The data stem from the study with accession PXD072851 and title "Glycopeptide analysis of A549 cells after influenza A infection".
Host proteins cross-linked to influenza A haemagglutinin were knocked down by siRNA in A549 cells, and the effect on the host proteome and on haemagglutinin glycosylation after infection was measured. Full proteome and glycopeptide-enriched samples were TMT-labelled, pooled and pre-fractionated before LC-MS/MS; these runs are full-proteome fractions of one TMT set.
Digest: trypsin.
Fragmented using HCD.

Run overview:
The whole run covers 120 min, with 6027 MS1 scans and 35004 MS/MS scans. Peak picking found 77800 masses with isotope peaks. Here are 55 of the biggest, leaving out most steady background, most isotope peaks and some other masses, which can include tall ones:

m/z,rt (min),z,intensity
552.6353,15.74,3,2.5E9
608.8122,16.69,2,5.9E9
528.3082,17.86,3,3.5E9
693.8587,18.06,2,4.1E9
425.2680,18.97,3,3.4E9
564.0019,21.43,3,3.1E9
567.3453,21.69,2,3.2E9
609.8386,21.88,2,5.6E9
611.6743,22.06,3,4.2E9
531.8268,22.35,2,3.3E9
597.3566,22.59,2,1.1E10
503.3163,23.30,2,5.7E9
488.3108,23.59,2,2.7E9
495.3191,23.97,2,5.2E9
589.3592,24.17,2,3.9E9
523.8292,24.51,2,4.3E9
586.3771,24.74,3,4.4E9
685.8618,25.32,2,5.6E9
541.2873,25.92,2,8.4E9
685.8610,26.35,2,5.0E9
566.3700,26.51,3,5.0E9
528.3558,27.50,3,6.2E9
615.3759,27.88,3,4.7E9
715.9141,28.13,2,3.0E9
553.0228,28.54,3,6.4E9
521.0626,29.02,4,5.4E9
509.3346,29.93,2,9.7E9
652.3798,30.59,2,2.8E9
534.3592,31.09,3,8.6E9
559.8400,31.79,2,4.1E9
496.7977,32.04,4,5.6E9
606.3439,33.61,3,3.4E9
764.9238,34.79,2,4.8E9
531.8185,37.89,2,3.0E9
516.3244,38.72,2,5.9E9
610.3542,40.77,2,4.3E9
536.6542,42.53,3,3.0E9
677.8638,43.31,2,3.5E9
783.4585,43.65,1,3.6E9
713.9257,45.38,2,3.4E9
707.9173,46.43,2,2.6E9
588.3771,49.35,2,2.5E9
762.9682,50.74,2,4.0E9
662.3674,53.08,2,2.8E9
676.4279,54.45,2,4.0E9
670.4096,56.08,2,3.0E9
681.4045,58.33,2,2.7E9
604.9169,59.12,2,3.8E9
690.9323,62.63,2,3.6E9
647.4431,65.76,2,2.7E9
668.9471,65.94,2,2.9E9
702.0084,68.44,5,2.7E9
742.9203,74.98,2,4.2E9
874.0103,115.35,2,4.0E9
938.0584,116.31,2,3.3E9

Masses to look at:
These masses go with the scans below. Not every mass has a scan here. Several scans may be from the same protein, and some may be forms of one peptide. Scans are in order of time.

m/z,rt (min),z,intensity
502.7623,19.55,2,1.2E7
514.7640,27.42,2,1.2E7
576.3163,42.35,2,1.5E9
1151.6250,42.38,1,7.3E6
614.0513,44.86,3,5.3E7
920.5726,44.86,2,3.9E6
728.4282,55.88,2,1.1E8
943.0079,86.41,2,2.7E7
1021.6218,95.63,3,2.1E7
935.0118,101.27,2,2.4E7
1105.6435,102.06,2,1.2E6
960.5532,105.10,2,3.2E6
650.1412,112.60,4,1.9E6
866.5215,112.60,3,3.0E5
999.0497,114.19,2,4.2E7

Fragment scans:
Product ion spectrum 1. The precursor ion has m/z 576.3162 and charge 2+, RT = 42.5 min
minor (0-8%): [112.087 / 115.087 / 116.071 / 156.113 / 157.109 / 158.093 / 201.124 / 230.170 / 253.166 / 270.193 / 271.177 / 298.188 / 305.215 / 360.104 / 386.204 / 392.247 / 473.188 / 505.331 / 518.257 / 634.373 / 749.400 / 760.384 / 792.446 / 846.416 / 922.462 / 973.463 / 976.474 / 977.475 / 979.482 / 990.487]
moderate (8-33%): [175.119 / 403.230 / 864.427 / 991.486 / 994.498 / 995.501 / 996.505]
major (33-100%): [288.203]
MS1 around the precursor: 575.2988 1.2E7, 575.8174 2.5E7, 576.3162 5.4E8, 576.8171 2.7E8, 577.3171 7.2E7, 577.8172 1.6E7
First choice: [+304.2071]-SLEDDIR, 99%
From: Annexin A4 (ANXA4, P09525)
Fragment ions:
- immonium R-NH3, 112.087
- y1-H2O+, 157.109
- y1-NH3+, 158.093
- y1+, 175.119
- y2-H2O+, 270.193
- y2-NH3+, 271.177
- y2+, 288.203
- whole tag, 305.215
- int(EDD), 360.104
- y3-NH3+, 386.204
- b1+, 392.247
- y3+, 403.230
- int(LEDD), 473.188
- b2+, 505.331
- y4+, 518.257
- b3+, 634.373
- b4+, 749.400
- y6+, 760.384
- b5-H2O+, 846.416
- b5+, 864.427

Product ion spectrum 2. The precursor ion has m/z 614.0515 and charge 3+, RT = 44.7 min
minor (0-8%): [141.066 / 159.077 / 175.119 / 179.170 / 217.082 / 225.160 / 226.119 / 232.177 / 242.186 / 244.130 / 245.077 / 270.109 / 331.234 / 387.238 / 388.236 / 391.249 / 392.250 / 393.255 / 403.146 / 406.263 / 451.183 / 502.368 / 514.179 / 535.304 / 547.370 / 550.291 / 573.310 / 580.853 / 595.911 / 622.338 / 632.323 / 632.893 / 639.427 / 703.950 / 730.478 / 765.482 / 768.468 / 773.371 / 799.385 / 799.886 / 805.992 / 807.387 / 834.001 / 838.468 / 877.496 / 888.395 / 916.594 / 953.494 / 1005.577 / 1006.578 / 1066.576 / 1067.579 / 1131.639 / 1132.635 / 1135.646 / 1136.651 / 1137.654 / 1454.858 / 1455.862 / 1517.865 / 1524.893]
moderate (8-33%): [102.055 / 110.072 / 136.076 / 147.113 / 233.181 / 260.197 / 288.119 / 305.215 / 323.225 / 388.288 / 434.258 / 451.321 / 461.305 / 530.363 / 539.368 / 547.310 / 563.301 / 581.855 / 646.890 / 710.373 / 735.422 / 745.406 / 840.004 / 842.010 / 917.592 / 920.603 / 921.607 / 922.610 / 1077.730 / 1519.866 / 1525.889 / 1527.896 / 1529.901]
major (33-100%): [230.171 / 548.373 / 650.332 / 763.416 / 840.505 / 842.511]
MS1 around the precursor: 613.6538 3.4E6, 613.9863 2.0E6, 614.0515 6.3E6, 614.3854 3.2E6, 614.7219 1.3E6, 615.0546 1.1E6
First choice: [+304.2071]-EESLPK[+304.2071]PK[+304.2071], 99%
From: MICOS complex subunit MIC27 (APOOL, Q6UXV4)
Fragment ions:
- immonium E, 102.055
- whole tag, 305.215
- a1+, 406.263
- b1+, 434.258
- y1+, 451.321
- y2-H2O+, 530.363
- a2+, 535.304
- y4++, 539.368
- y2+, 548.373
- b2+, 563.301
- y5++, 595.911
- a3+, 622.338
- b3-H2O+, 632.323
- y6++, 639.427
- b6++, 646.890
- b3+, 650.332
- y7++, 703.950
- int(SLPK[+304.2071]), 730.478
- a4+, 735.422
- b4-H2O+, 745.406
- b4+, 763.416
- y4+, 1077.730

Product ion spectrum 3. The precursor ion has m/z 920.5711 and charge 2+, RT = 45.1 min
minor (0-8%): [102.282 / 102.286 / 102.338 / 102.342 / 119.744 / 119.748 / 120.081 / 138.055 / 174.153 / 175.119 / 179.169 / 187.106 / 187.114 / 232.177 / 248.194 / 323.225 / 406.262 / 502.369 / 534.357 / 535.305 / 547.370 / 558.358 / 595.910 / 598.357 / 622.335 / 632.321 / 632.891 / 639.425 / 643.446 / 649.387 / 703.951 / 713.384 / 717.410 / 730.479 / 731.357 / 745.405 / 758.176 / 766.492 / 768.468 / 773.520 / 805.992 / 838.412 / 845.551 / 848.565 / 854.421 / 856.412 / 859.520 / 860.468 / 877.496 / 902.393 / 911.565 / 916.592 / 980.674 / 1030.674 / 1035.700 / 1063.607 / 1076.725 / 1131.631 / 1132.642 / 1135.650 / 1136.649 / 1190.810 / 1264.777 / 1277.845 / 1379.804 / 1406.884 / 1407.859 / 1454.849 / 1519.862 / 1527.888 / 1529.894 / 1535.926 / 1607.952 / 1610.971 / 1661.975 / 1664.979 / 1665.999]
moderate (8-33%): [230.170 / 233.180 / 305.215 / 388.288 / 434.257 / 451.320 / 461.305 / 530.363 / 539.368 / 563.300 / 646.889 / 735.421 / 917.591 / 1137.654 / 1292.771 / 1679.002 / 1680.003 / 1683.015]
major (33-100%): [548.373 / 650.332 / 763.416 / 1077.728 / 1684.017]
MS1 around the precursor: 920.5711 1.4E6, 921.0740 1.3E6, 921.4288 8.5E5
The same neutral mass as scan 2, in a different charge state and at about the same time. The peaks in common include scan 2's b6++, y1+, y2+, y4+, y4++, y5++, y6++ and y7++.
First choice: [+304.2071]-EESLPK[+304.2071]PK[+304.2071], 99%
From: MICOS complex subunit MIC27 (APOOL, Q6UXV4)
Fragment ions:
- whole tag, 305.215
- a1+, 406.262
- b1+, 434.257
- y1+, 451.320
- y2-H2O+, 530.363
- a2+, 535.305
- y4++, 539.368
- y2+, 548.373
- b2+, 563.300
- y5++, 595.910
- a3+, 622.335
- b3-H2O+, 632.321
- y6++, 639.425
- int(LPK[+304.2071]), 643.446
- b6++, 646.889
- b3+, 650.332
- y7++, 703.951
- int(SLPK[+304.2071]), 730.479
- a4+, 735.421
- b4-H2O+, 745.405
- b4+, 763.416
- b5+, 860.468
- parent-H2O++, 911.565
- y3+, 980.674
- y4+, 1077.728
- y5+, 1190.810
- a6+, 1264.777
- y6+, 1277.845
- b6+, 1292.771
- y7+, 1406.884

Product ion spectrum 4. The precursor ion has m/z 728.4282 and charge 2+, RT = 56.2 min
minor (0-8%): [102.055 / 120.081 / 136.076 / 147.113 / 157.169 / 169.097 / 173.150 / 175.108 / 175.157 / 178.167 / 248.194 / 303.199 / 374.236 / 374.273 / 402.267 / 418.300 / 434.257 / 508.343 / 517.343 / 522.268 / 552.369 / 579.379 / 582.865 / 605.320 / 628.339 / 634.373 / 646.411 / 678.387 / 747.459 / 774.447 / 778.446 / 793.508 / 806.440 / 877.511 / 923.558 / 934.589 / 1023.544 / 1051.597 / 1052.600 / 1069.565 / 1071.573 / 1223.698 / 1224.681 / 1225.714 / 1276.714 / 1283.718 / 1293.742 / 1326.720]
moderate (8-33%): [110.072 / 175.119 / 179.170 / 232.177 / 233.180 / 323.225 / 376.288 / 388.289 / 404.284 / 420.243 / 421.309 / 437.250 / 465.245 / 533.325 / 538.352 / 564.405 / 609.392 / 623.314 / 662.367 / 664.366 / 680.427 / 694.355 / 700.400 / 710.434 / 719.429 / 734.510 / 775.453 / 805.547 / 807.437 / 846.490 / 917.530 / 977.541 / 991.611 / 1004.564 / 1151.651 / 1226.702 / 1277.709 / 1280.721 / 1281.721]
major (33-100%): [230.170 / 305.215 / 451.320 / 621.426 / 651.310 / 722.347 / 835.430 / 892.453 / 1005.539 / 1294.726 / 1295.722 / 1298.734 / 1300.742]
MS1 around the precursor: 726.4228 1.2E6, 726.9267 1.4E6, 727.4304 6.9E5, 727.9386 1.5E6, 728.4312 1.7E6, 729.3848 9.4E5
First choice: [+304.2071]-C[+57.0215]GEALGLK[+304.2071], 99%
From: General transcription factor II-I (GTF2I, P78347)
Fragment ions:
- immonium E, 102.055
- whole tag, 305.215
- a1+, 437.250
- y1+, 451.320
- b1+, 465.245
- b2+, 522.268
- y2+, 564.405
- y3+, 621.426
- a3+, 623.314
- b3+, 651.310
- a4+, 694.355
- parent-H2O++, 719.429
- b4+, 722.347
- y4+, 734.510
- y5+, 805.547
- a5+, 807.437
- b5+, 835.430
- b6+, 892.453
- y6+, 934.589
- a7+, 977.541
- y7+, 991.611
- b7+, 1005.539
Apparently also in the isolation window: [+304.2071]-VEEIAASK[+304.2071]/2 at m/z 727.94, with b2+ 533.325, y2+ 538.352, y3+ 609.392, b3+ 662.367, y4+ 680.427, b4+ 775.453, y5+ 793.508, b5+ 846.490, b6+ 917.530, b7+ 1004.564, y7+ 1051.597

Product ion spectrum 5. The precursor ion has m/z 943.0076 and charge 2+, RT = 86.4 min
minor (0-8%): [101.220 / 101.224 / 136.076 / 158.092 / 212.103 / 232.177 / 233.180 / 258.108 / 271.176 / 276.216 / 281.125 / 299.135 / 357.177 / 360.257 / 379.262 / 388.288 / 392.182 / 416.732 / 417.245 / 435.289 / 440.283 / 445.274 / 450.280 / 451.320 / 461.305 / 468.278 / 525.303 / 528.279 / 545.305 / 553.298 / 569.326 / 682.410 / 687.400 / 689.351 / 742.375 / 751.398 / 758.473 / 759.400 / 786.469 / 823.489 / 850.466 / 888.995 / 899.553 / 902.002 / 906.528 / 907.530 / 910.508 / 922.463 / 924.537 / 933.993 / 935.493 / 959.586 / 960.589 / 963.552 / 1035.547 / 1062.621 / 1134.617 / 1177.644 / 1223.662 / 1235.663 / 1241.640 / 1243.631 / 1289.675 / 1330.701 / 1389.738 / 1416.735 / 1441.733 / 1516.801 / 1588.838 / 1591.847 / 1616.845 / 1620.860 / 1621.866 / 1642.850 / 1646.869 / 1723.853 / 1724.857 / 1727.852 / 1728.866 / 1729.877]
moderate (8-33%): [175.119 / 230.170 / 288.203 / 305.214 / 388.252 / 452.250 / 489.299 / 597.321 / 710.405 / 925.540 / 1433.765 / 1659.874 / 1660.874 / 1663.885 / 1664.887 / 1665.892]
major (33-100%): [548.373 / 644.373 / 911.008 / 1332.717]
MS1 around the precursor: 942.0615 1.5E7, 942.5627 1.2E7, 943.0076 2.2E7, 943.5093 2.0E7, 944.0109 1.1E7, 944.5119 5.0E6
First choice: [+304.2071]-M[+15.9949]TPTVLYDVQELR, 99%
From: Annexin A4 (ANXA4, P09525)
Fragment ions:
- immonium Y, 136.076
- y1-NH3+, 158.092
- y1+, 175.119
- y2-NH3+, 271.176
- y2+, 288.203
- whole tag, 305.214
- int(VQE), 357.177
- int(LYD), 392.182
- y3+, 417.245
- b1+, 452.250
- b2-CH4SO+, 489.299
- a2+, 525.303
- y4-NH3+, 528.279
- y4+, 545.305
- b2+, 553.298
- y5+, 644.373
- b4-CH4SO+, 687.400
- int(PTVLYD), 689.351
- y6-NH3+, 742.375
- b4+, 751.398
- y6+, 759.400
- b5-CH4SO+, 786.469
- b5+, 850.466
- b6-CH4SO+, 899.553
- parent-CH4SO++, 911.008
- y7+, 922.463
- parent-H2O++, 933.993
- b6+, 963.552
- y8+, 1035.547
- b7-CH4SO+, 1062.621
- y9+, 1134.617
- b8-CH4SO+, 1177.644
- y10+, 1235.663
- b8+, 1241.640
- y11+, 1332.717
- y12-NH3+, 1416.735
- y12+, 1433.765

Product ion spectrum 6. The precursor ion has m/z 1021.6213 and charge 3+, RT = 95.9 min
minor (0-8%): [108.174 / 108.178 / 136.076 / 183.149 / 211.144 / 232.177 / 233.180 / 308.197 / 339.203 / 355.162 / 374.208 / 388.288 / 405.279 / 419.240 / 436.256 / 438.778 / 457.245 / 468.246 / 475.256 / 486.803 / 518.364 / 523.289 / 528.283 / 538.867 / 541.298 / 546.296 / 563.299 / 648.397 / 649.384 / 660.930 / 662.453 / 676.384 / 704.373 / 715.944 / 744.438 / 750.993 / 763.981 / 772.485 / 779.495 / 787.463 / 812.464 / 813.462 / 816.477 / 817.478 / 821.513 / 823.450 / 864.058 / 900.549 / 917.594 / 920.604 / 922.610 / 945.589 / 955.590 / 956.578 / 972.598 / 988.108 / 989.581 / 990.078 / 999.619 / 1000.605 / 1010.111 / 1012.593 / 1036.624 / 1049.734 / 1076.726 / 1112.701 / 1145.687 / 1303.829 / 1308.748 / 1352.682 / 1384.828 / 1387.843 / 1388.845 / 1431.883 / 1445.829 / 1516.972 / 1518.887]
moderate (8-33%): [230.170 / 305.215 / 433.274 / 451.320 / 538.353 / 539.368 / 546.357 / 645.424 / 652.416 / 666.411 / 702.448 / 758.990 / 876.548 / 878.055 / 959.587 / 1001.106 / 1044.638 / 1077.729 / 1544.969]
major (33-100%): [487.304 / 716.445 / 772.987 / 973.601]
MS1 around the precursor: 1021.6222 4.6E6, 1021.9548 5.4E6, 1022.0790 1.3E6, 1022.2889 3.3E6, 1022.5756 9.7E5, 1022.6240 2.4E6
First choice: [+304.2071]-QLVK[+304.2071]PEQLPIYTAPPLQSK[+304.2071], 99%
From: MICOS complex subunit MIC27 (APOOL, Q6UXV4)
Fragment ions:
- immonium Y, 136.076
- int(LP-CO), 183.149
- int(LP), 211.144
- whole tag, 305.215
- int(PPL), 308.197
- int(QLP), 339.203
- int(PEQ), 355.162
- int(PIY), 374.208
- a1+, 405.279
- b1+, 433.274
- int(PPLQ), 436.256
- y5++, 438.778
- y1+, 451.320
- int(PEQL), 468.246
- int(PIYT), 475.256
- y6++, 487.304
- a2+, 518.364
- int(PPLQS), 523.289
- y2+, 538.353
- b4++, 539.368
- int(PIYTA), 546.296
- b2+, 546.357
- b3+, 645.424
- y3-H2O+, 648.397
- y3-NH3+, 649.384
- b6++, 652.416
- y3+, 666.411
- b7++, 716.445
- b8-H2O++, 763.981
- b8++, 772.987
- y4+, 779.495
- int(K[+304.2071]PEQ), 787.463
- b9++, 821.513
- y5+, 876.548
- b10++, 878.055
- y6-H2O+, 955.590
- y6-NH3+, 956.578
- b11++, 959.587
- y6+, 973.601
- b12-H2O++, 1001.106
- b12++, 1010.111
- b13-H2O++, 1036.624
- y7+, 1044.638
- a4+, 1049.734
- b4+, 1077.729
- y8+, 1145.687
- b6+, 1303.829
- y9+, 1308.748
- b7+, 1431.883
- a8+, 1516.972
- y11+, 1518.887
- b8+, 1544.969

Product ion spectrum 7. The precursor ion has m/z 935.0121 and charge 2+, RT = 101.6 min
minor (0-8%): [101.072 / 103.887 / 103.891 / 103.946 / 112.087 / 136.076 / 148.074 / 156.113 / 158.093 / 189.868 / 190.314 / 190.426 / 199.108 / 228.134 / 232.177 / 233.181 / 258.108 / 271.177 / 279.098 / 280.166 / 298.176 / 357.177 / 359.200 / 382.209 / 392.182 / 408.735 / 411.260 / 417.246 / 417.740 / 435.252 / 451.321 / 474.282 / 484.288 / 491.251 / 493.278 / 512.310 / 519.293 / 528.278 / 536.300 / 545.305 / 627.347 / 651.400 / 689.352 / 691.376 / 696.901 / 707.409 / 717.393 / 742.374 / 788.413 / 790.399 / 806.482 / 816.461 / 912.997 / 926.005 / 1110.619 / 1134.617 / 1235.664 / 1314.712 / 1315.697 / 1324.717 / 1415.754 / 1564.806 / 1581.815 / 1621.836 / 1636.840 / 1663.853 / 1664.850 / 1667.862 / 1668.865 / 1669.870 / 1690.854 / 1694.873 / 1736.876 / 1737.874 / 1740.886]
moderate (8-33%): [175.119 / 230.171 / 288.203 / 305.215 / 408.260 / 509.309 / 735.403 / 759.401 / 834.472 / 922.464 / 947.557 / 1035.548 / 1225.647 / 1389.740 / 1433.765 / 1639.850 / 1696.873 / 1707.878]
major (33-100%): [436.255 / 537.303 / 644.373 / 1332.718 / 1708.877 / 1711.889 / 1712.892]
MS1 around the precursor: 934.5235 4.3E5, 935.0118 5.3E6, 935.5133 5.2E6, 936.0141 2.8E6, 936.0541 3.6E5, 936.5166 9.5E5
Compared with scan 5, the neutral mass is about 15.99 Da lighter. The peaks in common include scan 5's y5+, y6+, y7+, y8+, y9+, y10+, y11+ and y12+. Moved by the same mass: that scan's b1+ to 436.255, b2+ to 537.303, b4+ to 735.403, b5+ to 834.472, b6+ to 947.557.
First choice: [+304.2071]-MTPTVLYDVQELR, 99%
From: Annexin A4 (ANXA4, P09525)
Fragment ions:
- immonium Q, 101.072
- immonium R-NH3, 112.087
- immonium Y, 136.076
- y1-NH3+, 158.093
- y1+, 175.119
- int(TP), 199.108
- int(VQ), 228.134
- int(QE), 258.108
- y2-NH3+, 271.177
- int(YD), 279.098
- int(PTV-H2O), 280.166
- y2+, 288.203
- int(PTV), 298.176
- whole tag, 305.215
- int(VQE), 357.177
- int(LYD), 392.182
- a1+, 408.260
- int(PTVL), 411.260
- y3+, 417.246
- b1+, 436.255
- int(VLYD), 491.251
- a2+, 509.309
- b2-H2O+, 519.293
- y4-NH3+, 528.278
- b2+, 537.303
- y4+, 545.305
- y5-NH3+, 627.347
- y5+, 644.373
- int(PTVLYD), 689.352
- a4+, 707.409
- y12++, 717.393
- b4+, 735.403
- y6-NH3+, 742.374
- y6+, 759.401
- a5+, 806.482
- b5-H2O+, 816.461
- b5+, 834.472
- y7+, 922.464
- parent-H2O++, 926.005
- b6+, 947.557
- y8+, 1035.548
- b7+, 1110.619
- y9+, 1134.617
- b8+, 1225.647
- y10+, 1235.664
- y11-H2O+, 1314.712
- y11-NH3+, 1315.697
- b9+, 1324.717
- y11+, 1332.718
- y12-H2O+, 1415.754
- y12+, 1433.765
- b11+, 1581.815

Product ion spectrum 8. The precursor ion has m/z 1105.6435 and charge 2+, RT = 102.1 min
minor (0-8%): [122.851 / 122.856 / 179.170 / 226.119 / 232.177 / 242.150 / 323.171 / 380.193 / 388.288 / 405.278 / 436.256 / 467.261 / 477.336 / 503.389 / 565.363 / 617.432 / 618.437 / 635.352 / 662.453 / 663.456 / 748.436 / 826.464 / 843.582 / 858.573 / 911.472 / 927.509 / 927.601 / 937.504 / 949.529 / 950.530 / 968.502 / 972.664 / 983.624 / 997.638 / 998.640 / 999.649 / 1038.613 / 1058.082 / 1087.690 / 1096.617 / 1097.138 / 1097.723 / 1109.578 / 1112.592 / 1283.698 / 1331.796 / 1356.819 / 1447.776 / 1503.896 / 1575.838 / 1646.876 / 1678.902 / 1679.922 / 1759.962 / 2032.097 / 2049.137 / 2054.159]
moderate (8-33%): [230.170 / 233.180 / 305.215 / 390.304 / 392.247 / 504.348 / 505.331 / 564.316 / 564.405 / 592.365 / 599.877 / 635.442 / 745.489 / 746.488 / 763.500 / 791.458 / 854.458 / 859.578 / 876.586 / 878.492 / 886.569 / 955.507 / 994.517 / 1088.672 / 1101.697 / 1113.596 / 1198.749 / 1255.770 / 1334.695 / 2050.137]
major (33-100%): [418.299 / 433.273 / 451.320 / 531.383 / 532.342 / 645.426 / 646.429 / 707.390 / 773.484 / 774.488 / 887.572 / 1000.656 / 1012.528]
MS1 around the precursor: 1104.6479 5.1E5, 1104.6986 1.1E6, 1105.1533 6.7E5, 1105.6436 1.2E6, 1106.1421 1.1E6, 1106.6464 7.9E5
First choice: [+304.2071]-SLSDFTGPPQLQALK[+304.2071], 99%
From: Supervillin (SVIL, O95425)
Fragment ions:
- whole tag, 305.215
- int(PPQ), 323.171
- int(GPPQ), 380.193
- b1+, 392.247
- int(PPQL), 436.256
- y1+, 451.320
- int(PQLQ), 467.261
- a2+, 477.336
- b2+, 505.331
- int(PPQLQ), 564.316
- y2+, 564.405
- b3+, 592.365
- y8++, 599.877
- y3-H2O+, 617.432
- int(PPQLQA), 635.352
- y3+, 635.442
- b4+, 707.390
- y4-H2O+, 745.489
- y4+, 763.500
- a5+, 826.464
- b5+, 854.458
- y5+, 876.586
- a6+, 927.509
- b6-H2O+, 937.504
- b6+, 955.507
- b7-H2O+, 994.517
- b7+, 1012.528
- y7+, 1101.697
- b8+, 1109.578
- y8+, 1198.749
- y9+, 1255.770
- b10+, 1334.695
- y10+, 1356.819
- b11+, 1447.776
- y11+, 1503.896
- b12+, 1575.838
- b13+, 1646.876
- b14+, 1759.962
Apparently also in the isolation window: [+304.2071]-LLPQGLAVYASPENK[+304.2071]/2 at m/z 1104.65, with b2+ 531.383, y2+ 565.363, y4+ 791.458, y5+ 878.492, y6+ 949.529, b7+ 997.638, y7+ 1112.592

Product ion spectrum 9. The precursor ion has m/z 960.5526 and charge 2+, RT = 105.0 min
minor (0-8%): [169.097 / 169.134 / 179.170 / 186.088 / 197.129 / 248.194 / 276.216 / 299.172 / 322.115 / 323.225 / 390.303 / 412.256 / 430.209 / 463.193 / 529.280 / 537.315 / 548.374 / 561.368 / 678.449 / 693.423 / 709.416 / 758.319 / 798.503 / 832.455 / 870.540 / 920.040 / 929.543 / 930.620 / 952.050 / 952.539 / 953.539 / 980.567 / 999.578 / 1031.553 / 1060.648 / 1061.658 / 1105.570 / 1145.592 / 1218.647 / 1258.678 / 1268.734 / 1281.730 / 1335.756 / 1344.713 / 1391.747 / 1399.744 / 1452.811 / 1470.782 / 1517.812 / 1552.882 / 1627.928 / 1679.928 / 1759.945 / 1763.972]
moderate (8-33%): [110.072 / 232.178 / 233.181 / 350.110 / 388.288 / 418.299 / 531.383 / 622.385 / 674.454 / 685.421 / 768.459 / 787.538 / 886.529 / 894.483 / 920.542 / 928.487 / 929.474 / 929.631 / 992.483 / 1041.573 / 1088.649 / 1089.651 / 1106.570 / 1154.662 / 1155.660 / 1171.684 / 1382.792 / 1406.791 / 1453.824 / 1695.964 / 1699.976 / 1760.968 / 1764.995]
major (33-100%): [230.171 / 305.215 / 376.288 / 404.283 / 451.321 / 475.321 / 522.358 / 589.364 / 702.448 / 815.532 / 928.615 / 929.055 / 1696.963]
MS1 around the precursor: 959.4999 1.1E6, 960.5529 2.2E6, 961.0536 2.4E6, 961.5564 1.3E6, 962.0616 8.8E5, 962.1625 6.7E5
First choice: [+304.2071]-VANLLLC[+57.0215]M[+15.9949]YAK[+304.2071], 99%
From: Ragulator complex protein LAMTOR2 (LAMTOR2, Q9Y2Q5)
Fragment ions:
- int(AN), 186.088
- int(ANL), 299.172
- whole tag, 305.215
- a1+, 376.288
- b1+, 404.283
- int(ANLL), 412.256
- y1+, 451.321
- b2+, 475.321
- y2+, 522.358
- a3+, 561.368
- b3+, 589.364
- a4+, 674.454
- y3+, 685.421
- b4+, 702.448
- y4-CH4SO+, 768.459
- a5+, 787.538
- b5-NH3+, 798.503
- b5+, 815.532
- y4+, 832.455
- y5-CH4SO+, 928.487
- b6+, 928.615
- y5+, 992.483
- y6-CH4SO+, 1041.573
- a7+, 1060.648
- a7+ iso1, 1061.658
- b7+, 1088.649
- b7+ iso1, 1089.651
- y6+, 1105.570
- y6+ iso1, 1106.570
- y7-CH4SO+, 1154.662
- y7-CH4SO+ iso1, 1155.660
- b8-CH4SO+, 1171.684
- y7+, 1218.647

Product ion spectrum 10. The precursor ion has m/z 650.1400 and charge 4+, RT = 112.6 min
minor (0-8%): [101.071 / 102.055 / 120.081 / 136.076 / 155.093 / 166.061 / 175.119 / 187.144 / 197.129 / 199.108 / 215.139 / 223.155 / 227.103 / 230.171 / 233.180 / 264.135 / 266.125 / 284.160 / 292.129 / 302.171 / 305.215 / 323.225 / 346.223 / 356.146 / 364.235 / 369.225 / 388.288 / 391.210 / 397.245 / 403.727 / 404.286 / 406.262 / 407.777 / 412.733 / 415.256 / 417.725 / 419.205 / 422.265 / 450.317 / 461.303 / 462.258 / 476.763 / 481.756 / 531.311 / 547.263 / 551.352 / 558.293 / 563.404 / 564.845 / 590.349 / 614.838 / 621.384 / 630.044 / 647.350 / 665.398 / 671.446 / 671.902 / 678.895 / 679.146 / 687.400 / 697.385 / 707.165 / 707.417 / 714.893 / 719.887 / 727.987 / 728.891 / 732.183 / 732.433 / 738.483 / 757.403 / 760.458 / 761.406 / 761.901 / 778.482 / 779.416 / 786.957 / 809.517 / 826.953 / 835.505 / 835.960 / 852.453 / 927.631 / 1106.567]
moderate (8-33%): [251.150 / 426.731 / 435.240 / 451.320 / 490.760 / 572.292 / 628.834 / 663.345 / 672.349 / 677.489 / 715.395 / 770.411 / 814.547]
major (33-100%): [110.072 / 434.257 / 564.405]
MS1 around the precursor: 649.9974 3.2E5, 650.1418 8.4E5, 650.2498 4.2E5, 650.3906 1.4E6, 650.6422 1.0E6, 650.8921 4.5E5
First choice: [+304.2071]-EPPSHQYLSLTLLHLLK[+304.2071], 99%
From: Ubiquitin carboxyl-terminal hydrolase 30 (USP30, Q70CQ3)
Fragment ions:
- immonium Q, 101.071
- immonium E, 102.055
- immonium H, 110.072
- immonium Y, 136.076
- int(LT-CO), 187.144
- int(LT-H2O), 197.129
- int(LT), 215.139
- int(LH-CO), 223.155
- int(LH), 251.150
- int(QY-CO), 264.135
- int(HQ), 266.125
- int(SLT-H2O), 284.160
- int(QY), 292.129
- int(SLT), 302.171
- whole tag, 305.215
- int(LLH), 364.235
- a1+, 406.262
- y4++, 407.777
- int(LSLT), 415.256
- b5-H2O++, 417.725
- int(PPSH), 419.205
- b5++, 426.731
- b1+, 434.257
- y1+, 451.320
- b6-H2O++, 481.756
- b6++, 490.760
- b2+, 531.311
- int(PPSHQ), 547.263
- y2+, 564.405
- b7++, 572.292
- b8++, 628.834
- b9-H2O++, 663.345
- y9++, 671.446
- b9++, 672.349
- y3+, 677.489
- a4+, 687.400
- b4-H2O+, 697.385
- b4+, 715.395
- b10-H2O++, 719.887
- y10++, 727.987
- b10++, 728.891
- b11-H2O++, 770.411
- b11++, 779.416
- y11++, 809.517
- y4+, 814.547
- b12-H2O++, 826.953
- b12++, 835.960
- b5+, 852.453
- y5+, 927.631

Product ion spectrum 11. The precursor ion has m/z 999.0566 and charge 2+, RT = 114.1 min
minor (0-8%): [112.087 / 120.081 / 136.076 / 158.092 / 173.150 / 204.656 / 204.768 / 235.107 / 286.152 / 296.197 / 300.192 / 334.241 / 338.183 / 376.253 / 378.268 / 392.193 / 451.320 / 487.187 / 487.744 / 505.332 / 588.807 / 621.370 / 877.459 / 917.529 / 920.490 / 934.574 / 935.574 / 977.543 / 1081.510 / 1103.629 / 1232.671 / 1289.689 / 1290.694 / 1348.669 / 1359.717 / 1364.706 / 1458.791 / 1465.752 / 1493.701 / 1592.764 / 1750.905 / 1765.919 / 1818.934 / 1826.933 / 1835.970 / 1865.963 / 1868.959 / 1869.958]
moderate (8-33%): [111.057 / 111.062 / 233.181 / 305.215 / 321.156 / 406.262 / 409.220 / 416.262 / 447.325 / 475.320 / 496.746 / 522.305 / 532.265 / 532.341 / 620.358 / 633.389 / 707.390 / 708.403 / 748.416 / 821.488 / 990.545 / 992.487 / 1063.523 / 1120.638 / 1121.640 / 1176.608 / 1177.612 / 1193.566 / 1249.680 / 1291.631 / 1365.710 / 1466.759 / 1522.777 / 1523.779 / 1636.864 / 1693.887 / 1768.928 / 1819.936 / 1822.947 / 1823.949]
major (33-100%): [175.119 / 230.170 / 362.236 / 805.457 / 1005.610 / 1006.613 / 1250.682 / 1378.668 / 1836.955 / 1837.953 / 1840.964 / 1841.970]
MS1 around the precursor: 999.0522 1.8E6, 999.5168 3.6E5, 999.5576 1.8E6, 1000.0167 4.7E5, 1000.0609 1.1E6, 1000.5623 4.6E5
First choice: [+304.2071]-GLGTDEDAIISVLAYR, 90%
From: Annexin A4 (ANXA4, P09525)
Fragment ions:
- immonium R-NH3, 112.087
- immonium Y, 136.076
- y1-NH3+, 158.092
- y1+, 175.119
- int(ISV), 300.192
- whole tag, 305.215
- y2-NH3+, 321.156
- a1+, 334.241
- y2+, 338.183
- b1+, 362.236
- y3-NH3+, 392.193
- y3+, 409.220
- a2+, 447.325
- b2+, 475.320
- y4+, 522.305
- b3+, 532.341
- y5+, 621.370
- b4+, 633.389
- y6+, 708.403
- b5+, 748.416
- y7+, 821.488
- b6+, 877.459
- y8+, 934.574
- y8+ iso1, 935.574
- b7+, 992.487
- y9+, 1005.610
- y9+ iso1, 1006.613
- b8+, 1063.523
- y10+, 1120.638
- y10+ iso1, 1121.640
- b9+, 1176.608
- b9+ iso1, 1177.612
- y11+, 1249.680
- b10+, 1289.689
- b10+ iso1, 1290.694
- y12+, 1364.706
- y13+, 1465.752
- y14+, 1522.777

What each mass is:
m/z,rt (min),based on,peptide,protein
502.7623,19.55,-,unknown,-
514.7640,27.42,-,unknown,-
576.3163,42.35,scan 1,[+304.2071]-SLEDDIR,ANXA4
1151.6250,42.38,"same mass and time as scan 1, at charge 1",[+304.2071]-SLEDDIR,ANXA4
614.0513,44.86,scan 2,[+304.2071]-EESLPK[+304.2071]PK[+304.2071],APOOL
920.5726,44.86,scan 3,[+304.2071]-EESLPK[+304.2071]PK[+304.2071],APOOL
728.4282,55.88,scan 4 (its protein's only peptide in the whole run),[+304.2071]-C[+57.0215]GEALGLK[+304.2071],GTF2I (rests on one peptide)
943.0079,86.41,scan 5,[+304.2071]-M[+15.9949]TPTVLYDVQELR,ANXA4
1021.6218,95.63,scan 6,[+304.2071]-QLVK[+304.2071]PEQLPIYTAPPLQSK[+304.2071],APOOL
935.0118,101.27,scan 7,[+304.2071]-MTPTVLYDVQELR,ANXA4
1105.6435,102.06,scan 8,[+304.2071]-SLSDFTGPPQLQALK[+304.2071],SVIL
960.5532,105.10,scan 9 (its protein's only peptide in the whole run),[+304.2071]-VANLLLC[+57.0215]M[+15.9949]YAK[+304.2071],LAMTOR2 (rests on one peptide)
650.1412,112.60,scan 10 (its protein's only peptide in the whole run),[+304.2071]-EPPSHQYLSLTLLHLLK[+304.2071],USP30 (rests on one peptide)
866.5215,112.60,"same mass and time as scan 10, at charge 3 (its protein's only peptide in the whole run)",[+304.2071]-EPPSHQYLSLTLLHLLK[+304.2071],USP30 (rests on one peptide)
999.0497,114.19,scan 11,[+304.2071]-GLGTDEDAIISVLAYR,ANXA4

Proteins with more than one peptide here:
- Scans 1, 5, 7 and 11: 3 peptides of Annexin A4 (ANXA4, P09525). These scans cover residues 29-44, 84-96 and 135-141 of its 319 residues.
- Scans 2, 3 and 6: 2 peptides of MICOS complex subunit MIC27 (APOOL, Q6UXV4). These scans cover residues 34-52 and 189-196 of its 268 residues.